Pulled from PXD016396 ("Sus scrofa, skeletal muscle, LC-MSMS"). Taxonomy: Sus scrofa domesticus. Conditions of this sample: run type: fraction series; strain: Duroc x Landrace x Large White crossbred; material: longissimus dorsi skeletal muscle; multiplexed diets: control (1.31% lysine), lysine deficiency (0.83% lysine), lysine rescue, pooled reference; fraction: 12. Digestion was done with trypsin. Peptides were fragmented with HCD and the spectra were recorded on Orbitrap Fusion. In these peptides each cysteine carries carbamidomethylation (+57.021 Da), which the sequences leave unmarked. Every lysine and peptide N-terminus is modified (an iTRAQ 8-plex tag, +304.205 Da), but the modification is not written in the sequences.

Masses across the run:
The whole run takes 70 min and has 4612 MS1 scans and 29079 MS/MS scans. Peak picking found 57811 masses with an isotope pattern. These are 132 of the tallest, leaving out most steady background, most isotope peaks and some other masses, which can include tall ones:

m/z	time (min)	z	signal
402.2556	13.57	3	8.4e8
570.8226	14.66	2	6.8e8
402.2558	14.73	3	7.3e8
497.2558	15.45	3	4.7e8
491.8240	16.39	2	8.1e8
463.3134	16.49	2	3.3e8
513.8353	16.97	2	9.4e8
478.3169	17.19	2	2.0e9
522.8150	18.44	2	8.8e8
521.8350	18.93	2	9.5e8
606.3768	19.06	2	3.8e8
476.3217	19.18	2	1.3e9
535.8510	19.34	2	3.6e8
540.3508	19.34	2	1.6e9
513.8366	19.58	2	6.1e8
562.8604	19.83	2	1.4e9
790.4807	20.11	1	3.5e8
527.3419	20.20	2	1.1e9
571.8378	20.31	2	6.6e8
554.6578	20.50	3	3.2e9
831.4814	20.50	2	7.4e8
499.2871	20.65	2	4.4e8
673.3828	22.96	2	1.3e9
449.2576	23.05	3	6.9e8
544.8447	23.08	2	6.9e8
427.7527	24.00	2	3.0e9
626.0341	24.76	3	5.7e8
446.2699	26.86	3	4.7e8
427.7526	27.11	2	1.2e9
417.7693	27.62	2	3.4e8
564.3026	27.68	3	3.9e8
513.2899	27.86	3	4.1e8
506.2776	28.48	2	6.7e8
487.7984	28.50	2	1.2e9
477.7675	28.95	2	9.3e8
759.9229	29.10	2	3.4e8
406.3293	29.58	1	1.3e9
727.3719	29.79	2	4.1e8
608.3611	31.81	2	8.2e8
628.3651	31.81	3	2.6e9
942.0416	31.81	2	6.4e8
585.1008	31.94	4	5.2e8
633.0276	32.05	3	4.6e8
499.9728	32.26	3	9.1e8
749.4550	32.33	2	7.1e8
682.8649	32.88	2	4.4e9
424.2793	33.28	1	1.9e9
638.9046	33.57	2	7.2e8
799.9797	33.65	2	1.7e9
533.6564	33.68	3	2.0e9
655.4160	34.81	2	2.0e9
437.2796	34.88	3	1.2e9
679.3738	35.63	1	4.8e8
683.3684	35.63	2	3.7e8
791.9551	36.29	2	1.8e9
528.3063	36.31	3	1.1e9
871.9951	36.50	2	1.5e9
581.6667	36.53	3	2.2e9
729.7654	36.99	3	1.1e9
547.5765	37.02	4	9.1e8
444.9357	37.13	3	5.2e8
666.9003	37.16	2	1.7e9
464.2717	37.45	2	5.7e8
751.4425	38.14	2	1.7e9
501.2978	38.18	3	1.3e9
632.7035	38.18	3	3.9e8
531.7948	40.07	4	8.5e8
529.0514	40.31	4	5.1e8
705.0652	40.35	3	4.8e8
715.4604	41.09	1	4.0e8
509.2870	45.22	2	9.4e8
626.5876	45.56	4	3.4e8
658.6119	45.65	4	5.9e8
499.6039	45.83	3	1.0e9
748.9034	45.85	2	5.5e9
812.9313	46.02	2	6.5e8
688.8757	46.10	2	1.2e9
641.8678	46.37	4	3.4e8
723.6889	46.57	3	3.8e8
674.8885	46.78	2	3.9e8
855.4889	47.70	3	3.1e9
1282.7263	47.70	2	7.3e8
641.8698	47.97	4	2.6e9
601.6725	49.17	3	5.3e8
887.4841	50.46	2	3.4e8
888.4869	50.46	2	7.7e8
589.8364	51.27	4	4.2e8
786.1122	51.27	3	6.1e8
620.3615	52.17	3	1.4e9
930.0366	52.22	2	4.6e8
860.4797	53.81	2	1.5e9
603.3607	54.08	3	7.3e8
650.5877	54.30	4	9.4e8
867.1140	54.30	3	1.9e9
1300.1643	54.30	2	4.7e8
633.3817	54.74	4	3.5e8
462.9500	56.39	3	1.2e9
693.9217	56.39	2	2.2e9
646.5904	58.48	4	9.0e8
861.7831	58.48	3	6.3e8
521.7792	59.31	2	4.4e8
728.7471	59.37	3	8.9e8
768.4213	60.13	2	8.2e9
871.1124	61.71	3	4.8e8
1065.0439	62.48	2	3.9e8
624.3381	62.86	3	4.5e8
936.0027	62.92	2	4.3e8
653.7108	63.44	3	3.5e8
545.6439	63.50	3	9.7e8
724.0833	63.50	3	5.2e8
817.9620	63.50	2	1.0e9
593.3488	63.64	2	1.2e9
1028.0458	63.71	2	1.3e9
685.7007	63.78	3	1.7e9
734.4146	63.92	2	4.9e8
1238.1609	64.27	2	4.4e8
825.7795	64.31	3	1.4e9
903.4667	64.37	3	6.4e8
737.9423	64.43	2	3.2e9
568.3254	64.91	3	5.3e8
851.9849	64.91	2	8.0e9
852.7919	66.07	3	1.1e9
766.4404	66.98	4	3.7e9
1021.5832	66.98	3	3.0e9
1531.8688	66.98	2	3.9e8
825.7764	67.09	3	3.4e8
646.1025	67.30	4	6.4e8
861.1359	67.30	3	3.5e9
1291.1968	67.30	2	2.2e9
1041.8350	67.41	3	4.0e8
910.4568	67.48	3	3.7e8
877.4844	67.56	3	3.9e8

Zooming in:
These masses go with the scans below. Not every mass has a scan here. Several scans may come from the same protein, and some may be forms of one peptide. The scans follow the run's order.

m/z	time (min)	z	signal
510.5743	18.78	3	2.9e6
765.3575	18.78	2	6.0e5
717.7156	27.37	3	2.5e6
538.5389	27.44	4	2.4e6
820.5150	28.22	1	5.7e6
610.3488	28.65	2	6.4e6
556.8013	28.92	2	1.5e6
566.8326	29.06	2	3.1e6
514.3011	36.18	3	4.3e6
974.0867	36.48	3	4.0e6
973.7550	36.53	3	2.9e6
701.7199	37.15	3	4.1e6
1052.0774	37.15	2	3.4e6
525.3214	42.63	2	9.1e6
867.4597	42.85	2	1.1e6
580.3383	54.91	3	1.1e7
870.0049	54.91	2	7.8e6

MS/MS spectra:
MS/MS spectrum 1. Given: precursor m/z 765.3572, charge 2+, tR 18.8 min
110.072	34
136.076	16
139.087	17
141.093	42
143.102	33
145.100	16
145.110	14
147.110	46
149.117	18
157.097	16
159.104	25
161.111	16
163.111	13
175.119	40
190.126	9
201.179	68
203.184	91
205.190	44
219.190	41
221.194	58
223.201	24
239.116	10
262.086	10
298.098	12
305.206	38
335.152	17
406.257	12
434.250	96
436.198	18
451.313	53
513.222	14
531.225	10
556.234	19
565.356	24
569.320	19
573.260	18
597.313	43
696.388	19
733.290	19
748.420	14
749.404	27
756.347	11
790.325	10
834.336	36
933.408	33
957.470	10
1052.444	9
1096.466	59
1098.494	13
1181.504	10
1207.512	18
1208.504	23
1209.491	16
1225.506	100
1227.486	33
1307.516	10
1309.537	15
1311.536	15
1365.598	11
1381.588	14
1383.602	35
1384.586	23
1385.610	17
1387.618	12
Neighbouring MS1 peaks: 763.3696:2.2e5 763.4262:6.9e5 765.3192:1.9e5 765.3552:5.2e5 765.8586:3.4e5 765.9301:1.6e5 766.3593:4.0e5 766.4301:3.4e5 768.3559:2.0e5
Identified fragments:
175.119,y1 +R
335.152,y2 +C
436.198,y3 +T
573.260,y4 +H
733.290,y5 +C
834.336,y6 +T
933.408,y7 +V
1096.466,y8 +Y
434.250,b1 +E
597.313,b2 +Y
696.388,b3 +V
957.470,b5 +TC
556.234,y4-NH3
406.257,a1
569.320,a2
756.347,prec-H2O 2+
110.072,Imm-H
136.076,Imm-Y
Assignment: EYVTCHTCR
Reliability: very strong
Source protein: Eukaryotic translation initiation factor 2 subunit 2 (A0A480KE17)

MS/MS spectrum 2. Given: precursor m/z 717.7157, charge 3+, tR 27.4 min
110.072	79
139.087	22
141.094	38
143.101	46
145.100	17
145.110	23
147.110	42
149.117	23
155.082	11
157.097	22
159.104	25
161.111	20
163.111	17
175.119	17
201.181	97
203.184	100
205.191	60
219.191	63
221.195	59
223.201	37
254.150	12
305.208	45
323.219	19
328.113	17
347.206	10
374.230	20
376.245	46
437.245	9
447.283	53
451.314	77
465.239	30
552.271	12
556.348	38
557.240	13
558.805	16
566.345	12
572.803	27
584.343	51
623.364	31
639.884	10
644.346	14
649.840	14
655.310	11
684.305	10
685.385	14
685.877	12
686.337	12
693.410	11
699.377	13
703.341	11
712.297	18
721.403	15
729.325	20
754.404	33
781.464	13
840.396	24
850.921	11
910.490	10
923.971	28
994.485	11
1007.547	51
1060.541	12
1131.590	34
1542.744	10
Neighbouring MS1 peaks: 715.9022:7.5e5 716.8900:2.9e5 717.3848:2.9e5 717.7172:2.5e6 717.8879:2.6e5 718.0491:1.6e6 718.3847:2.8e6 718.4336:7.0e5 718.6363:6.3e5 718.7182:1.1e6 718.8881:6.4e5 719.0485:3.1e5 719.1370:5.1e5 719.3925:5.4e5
Identified fragments:
451.314,y1 +K
566.345,y2 +D
623.364,y3 +G
754.404,y4 +M
910.490,y6 +GV
1007.547,y7 +P
465.239,b1 +C
552.271,b2 +S
712.297,b3 +C
572.803,b4 2+ +K
649.840,b6 2+ +PG
699.377,b7 2+ +V
850.921,b10 2+ +MGD
437.245,a1
684.305,a3
254.150,int. PGV
Assignment: CSCKPGVMGDK
Reliability: very strong
Source protein: Laminin subunit gamma-1 (LAMC1, A0A8D0REQ7)

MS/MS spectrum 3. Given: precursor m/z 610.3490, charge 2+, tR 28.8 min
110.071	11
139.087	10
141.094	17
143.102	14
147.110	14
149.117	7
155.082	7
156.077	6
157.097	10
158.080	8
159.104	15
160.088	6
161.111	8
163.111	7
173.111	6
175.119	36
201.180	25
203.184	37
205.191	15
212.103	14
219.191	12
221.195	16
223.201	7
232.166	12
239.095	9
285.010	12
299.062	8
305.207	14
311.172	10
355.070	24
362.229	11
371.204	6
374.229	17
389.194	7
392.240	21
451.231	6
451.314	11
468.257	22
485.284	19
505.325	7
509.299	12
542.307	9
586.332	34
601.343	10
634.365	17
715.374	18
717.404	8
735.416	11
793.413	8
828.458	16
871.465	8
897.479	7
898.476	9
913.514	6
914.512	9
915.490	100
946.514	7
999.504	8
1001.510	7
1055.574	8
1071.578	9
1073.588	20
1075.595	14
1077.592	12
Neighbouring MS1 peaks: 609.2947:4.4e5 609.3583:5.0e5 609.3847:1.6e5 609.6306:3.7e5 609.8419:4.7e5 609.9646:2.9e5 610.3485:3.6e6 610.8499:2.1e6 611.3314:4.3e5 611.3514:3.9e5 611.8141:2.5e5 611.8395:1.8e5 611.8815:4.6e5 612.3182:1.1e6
Identified fragments:
175.119,y1 +R
485.284,y4 +PNV
586.332,y5 +T
715.374,y6 +E
828.458,y7 +I
392.240,b1 +S
505.325,b2 +I
634.365,b3 +E
735.416,b4 +T
946.514,b6 +PN
371.204,y3-NH3
468.257,y4-NH3
717.404,b4-H2O
601.343,prec-H2O 2+
311.172,int. PNV
Assignment: SIETPNVR
Reliability: very strong
Source protein: Sarcoglycan delta (A0A8D0RKJ9)

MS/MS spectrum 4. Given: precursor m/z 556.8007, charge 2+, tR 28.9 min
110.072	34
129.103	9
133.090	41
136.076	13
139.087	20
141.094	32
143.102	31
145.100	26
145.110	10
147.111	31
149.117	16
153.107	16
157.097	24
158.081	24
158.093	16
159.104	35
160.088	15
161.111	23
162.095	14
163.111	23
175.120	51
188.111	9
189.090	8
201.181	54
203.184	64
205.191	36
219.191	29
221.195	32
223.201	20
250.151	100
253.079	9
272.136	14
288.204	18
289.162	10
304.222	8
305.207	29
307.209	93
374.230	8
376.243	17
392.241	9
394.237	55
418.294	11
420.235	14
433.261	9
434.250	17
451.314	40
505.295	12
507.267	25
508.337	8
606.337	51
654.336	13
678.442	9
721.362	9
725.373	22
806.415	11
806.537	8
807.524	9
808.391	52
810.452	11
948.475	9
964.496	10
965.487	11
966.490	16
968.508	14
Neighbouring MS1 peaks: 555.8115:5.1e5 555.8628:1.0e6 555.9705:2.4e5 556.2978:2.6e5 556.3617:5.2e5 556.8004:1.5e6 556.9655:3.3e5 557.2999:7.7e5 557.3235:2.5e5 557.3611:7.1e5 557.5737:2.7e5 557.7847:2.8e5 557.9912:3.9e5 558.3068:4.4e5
Identified fragments:
175.120,y1 +R
289.162,y3 +GG
606.337,y6 +FAV
721.362,y7 +D
392.241,b1 +S
507.267,b2 +D
654.336,b3 +F
725.373,b4 +A
158.093,y1-NH3
272.136,y3-NH3
Assignment: SDFAVGGR
Reliability: moderate
Source protein: Laminin subunit gamma-1 (LAMC1, A0A8D0REQ7), if the peptide is right

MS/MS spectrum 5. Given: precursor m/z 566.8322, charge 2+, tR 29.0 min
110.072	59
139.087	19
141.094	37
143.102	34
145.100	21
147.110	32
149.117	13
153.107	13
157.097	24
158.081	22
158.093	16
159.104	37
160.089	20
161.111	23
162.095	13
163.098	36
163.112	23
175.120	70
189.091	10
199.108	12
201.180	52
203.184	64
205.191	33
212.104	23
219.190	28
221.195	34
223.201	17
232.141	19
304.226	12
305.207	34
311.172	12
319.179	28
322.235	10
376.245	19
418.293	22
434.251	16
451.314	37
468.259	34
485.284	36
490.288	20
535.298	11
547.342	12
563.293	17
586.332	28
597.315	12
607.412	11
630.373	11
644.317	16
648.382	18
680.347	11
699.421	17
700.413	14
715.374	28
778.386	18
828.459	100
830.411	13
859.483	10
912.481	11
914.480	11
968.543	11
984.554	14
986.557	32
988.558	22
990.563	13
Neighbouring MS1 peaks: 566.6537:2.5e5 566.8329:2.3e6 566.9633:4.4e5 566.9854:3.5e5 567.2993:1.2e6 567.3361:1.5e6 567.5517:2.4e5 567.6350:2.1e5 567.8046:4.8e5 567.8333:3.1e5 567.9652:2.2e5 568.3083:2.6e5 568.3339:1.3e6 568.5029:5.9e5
Against scan 3, the neutral mass is about 87.03 Da lighter. Shared peaks include that scan's y1, y4, y5 and y6. Moved by the same mass: that scan's b2 to 418.293 (b1 here), b3 to 547.342 (b2 here), b4 to 648.382 (b3 here), b6 to 859.483 (b5 here).
Identified fragments:
175.120,y1 +R
485.284,y4 +PNV
586.332,y5 +T
715.374,y6 +E
418.293,b1 +I
547.342,b2 +E
648.382,b3 +T
859.483,b5 +PN
158.093,y1-NH3
468.259,y4-NH3
630.373,b3-H2O
Assignment: IETPNVR
Reliability: strong
Source protein: Sarcoglycan delta (A0A8D0RKJ9)

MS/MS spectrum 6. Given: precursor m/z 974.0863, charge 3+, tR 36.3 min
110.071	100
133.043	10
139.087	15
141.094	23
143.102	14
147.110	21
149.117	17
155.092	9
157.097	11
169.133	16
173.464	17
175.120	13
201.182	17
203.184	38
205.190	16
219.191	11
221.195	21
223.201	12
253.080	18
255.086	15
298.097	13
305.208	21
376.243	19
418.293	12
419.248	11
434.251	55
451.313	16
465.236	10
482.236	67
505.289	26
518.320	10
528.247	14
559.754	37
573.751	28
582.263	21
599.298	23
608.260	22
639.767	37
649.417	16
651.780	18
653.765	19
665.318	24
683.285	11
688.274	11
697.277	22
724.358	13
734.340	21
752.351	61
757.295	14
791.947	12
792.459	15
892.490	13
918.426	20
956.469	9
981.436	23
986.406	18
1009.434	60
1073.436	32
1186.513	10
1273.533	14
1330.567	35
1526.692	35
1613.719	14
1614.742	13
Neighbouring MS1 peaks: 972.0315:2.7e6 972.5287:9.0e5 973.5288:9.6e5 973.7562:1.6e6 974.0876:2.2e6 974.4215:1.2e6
Identified fragments:
175.120,y1 +R
482.236,y4 +SYG
757.295,y6 +CD
986.406,y8 +TQ
1073.436,y9 +S
1186.513,y10 +L
1273.533,y11 +S
1330.567,y12 +G
1526.692,y14 +PV
1613.719,y15 +S
434.251,b1 +E
505.289,b2 +A
665.318,b3 +C
752.351,b4 +S
1009.434,b6 +PC
573.751,b7 2+ +H
653.765,b8 2+ +C
697.277,b9 2+ +S
734.340,b4-H2O
688.274,b9-H2O 2+
724.358,a4
981.436,a6
157.097,int. VG
298.097,int. CH
110.071,Imm-H
133.043,Imm-C(cam)
Assignment: EACSPCHCSPVGSLSTQCDSYGR with an M+1 precursor
Reliability: very strong
Source protein: Laminin subunit gamma-1 (LAMC1, A0A8D0REQ7)

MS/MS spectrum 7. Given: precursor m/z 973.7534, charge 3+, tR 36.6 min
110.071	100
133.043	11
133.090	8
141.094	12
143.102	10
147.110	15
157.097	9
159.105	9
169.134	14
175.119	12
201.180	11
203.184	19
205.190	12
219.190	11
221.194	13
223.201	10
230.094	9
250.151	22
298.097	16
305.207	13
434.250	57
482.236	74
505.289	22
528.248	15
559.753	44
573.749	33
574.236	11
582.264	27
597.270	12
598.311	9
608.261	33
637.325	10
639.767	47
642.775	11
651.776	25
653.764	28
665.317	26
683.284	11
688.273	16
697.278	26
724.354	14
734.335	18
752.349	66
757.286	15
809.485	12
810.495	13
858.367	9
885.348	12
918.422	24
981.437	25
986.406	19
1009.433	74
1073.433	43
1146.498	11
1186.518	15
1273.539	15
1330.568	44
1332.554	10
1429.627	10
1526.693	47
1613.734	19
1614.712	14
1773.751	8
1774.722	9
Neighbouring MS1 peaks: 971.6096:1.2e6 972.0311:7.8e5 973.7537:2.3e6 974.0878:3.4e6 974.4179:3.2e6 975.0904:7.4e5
Identified fragments:
175.119,y1 +R
482.236,y4 +SYG
597.270,y5 +D
757.286,y6 +C
885.348,y7 +Q
986.406,y8 +T
1073.433,y9 +S
1186.518,y10 +L
1273.539,y11 +S
1330.568,y12 +G
1429.627,y13 +V
1526.693,y14 +P
1613.734,y15 +S
1773.751,y16 +C
434.250,b1 +E
505.289,b2 +A
665.317,b3 +C
752.349,b4 +S
1009.433,b6 +PC
1146.498,b7 +H
573.749,b7 2+
653.764,b8 2+ +C
697.278,b9 2+ +S
734.335,b4-H2O
688.273,b9-H2O 2+
858.367,b13-H2O 2+
637.325,a3
724.354,a4
981.437,a6
157.097,int. VG
298.097,int. CH
110.071,Imm-H
133.043,Imm-C(cam)
Assignment: EACSPCHCSPVGSLSTQCDSYGR
Reliability: very strong
Source protein: Laminin subunit gamma-1 (LAMC1, A0A8D0REQ7)

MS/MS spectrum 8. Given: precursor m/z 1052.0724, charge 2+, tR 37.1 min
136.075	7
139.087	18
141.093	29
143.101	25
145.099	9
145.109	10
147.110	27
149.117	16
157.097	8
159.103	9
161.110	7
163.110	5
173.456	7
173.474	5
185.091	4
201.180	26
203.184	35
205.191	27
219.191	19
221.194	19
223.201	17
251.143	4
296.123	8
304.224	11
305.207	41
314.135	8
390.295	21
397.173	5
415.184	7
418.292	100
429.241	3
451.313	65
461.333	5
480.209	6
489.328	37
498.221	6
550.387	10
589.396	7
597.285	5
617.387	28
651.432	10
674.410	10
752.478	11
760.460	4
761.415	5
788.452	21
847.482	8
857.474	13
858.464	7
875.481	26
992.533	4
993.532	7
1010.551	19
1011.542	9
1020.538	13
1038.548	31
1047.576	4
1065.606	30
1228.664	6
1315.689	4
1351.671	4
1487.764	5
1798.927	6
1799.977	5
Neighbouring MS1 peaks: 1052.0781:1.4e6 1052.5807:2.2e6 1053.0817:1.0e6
Identified fragments:
451.313,y1 +K
550.387,y2 +V
651.432,y3 +T
752.478,y4 +T
1065.606,y7 +PSE
1228.664,y8 +Y
1315.689,y9 +S
418.292,b1 +I
489.328,b2 +A
617.387,b3 +Q
674.410,b4 +G
788.452,b5 +N
875.481,b6 +S
1038.548,b7 +Y
1351.671,b10 +PSE
1047.576,y7-H2O
857.474,b6-H2O
858.464,b6-NH3
1020.538,b7-H2O
390.295,a1
461.333,a2
589.396,a3
760.460,a5
1010.551,a7
157.097,int. PS-CO
185.091,int. PS
296.123,int. PSE-H2O
314.135,int. PSE
136.075,Imm-Y
Assignment: IAQGNSYPSETTVK
Reliability: very strong
Source protein: Laminin subunit gamma-1 (LAMC1, A0A8D0REQ7)

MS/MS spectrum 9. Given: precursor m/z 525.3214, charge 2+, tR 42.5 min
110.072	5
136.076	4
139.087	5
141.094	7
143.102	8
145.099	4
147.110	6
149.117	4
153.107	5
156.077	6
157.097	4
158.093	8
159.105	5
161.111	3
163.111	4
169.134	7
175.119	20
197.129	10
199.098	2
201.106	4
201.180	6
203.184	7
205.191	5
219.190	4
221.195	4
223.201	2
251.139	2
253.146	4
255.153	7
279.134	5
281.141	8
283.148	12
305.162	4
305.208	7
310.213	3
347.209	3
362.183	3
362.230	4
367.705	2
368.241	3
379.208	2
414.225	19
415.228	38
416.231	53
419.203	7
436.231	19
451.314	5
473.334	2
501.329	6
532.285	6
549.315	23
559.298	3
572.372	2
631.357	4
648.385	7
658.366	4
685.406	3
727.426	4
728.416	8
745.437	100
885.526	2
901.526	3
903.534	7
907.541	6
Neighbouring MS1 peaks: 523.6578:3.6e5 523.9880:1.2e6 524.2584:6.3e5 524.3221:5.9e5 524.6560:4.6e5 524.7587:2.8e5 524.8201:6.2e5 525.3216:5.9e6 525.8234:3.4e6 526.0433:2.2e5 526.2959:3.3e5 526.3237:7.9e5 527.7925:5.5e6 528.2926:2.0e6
Identified fragments:
175.119,y1 +R
379.208,y3 +GF
436.231,y4 +G
549.315,y5 +L
648.385,y6 +V
501.329,b2 +PV
158.093,y1-NH3
305.162,y2-NH3
362.183,y3-NH3
419.203,y4-NH3
532.285,y5-NH3
631.357,y6-NH3
473.334,a2
Assignment: PVLGGFR
Reliability: very strong
Source protein: Protein kinase C and casein kinase substrate in neurons 3 (PACSIN3, A0A4X1VLI6)

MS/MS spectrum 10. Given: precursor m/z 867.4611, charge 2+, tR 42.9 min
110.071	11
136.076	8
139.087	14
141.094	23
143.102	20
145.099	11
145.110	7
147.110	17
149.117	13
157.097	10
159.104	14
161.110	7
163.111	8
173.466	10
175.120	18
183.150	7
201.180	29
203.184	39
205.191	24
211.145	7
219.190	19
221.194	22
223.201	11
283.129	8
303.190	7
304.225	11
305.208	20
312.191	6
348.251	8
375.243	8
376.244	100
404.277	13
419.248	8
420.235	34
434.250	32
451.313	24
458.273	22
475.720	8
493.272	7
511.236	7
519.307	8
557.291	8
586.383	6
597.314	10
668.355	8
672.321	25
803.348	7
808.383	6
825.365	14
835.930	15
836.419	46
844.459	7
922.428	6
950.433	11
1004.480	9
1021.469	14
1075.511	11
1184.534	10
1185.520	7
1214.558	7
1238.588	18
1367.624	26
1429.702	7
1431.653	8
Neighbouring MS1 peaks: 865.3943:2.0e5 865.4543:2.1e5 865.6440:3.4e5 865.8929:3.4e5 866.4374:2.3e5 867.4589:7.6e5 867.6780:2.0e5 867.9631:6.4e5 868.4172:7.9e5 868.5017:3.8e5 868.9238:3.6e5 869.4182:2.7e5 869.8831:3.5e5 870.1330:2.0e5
Identified fragments:
451.313,y1 +K
420.235,b1 +D
557.291,b2 +H
672.321,b3 +D
803.348,b4 +M
950.433,b5 +F
475.720,b5 2+
1021.469,b6 +A
511.236,b6 2+
1184.534,b7 +Y
922.428,a5
110.071,Imm-H
136.076,Imm-Y
Assignment: DHDMFAYVK
Reliability: very strong
Source protein: NADH dehydrogenase [ubiquinone] 1 subunit C2 (NDUFC2, A0A4X1UCN9)

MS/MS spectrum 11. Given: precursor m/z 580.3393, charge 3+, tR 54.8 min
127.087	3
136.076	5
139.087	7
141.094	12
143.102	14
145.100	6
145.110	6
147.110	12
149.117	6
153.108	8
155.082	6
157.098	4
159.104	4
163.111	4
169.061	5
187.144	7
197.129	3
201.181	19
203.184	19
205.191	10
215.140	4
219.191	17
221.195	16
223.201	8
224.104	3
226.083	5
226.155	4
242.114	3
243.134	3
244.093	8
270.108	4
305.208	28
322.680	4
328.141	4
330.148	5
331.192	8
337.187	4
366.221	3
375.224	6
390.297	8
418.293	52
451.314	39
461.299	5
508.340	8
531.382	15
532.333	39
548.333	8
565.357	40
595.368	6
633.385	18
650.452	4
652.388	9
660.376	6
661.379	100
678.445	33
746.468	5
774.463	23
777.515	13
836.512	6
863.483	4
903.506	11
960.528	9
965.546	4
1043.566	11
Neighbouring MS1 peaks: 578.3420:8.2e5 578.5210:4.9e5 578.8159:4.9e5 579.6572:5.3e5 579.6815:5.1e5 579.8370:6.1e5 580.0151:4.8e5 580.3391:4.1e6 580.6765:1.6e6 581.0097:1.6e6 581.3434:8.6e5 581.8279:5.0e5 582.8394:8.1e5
Identified fragments:
451.314,y1 +K
565.357,y2 +N
678.445,y3 +L
836.512,y5 +GT
965.546,y6 +E
418.293,b1 +L
532.333,b2 +N
661.379,b3 +E
774.463,b4 +I
903.506,b5 +E
960.528,b6 +G
548.333,y2-NH3
1043.566,b7-H2O
390.297,a1
633.385,a3
746.468,a4
187.144,int. TL-CO
197.129,int. TL-H2O
215.140,int. TL
226.083,int. NE-H2O
243.134,int. EI
244.093,int. NE
Assignment: LNEIEGTLNK
Reliability: very strong
Source protein: Laminin subunit gamma-1 (LAMC1, A0A8D0REQ7)

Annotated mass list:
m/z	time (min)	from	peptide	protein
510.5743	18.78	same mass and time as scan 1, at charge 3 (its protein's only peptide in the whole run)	EYVTCHTCR	Eukaryotic translation initiation factor 2 subunit 2 (A0A480KE17) (rests on one peptide)
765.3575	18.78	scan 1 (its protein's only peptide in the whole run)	EYVTCHTCR	Eukaryotic translation initiation factor 2 subunit 2 (A0A480KE17) (rests on one peptide)
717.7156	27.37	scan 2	CSCKPGVMGDK	LAMC1
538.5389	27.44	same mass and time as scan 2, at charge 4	CSCKPGVMGDK	LAMC1
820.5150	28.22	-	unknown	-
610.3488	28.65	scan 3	SIETPNVR	Sarcoglycan delta (A0A8D0RKJ9)
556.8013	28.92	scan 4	SDFAVGGR (uncertain)	LAMC1, if the peptide is right
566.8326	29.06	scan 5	IETPNVR	Sarcoglycan delta (A0A8D0RKJ9)
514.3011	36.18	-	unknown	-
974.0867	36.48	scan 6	EACSPCHCSPVGSLSTQCDSYGR with an M+1 precursor	LAMC1
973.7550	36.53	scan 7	EACSPCHCSPVGSLSTQCDSYGR	LAMC1
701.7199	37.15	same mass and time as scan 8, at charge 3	IAQGNSYPSETTVK	LAMC1
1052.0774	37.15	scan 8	IAQGNSYPSETTVK	LAMC1
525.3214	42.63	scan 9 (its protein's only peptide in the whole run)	PVLGGFR	PACSIN3 (rests on one peptide)
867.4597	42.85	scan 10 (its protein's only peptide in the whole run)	DHDMFAYVK	NDUFC2 (rests on one peptide)
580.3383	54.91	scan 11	LNEIEGTLNK	LAMC1
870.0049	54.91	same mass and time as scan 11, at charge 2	LNEIEGTLNK	LAMC1

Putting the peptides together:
- Scans 2, 6, 7, 8 and 11: 4 peptides of Laminin subunit gamma-1 (LAMC1, A0A8D0REQ7). These scans cover residues 392-425, 608-621 and 1534-1543 of its 1608 residues. Scan 4 may belong here too.
- Scans 3 and 5: 2 peptides of Sarcoglycan delta (A0A8D0RKJ9). These scans cover residues 176-183 of its 297 residues.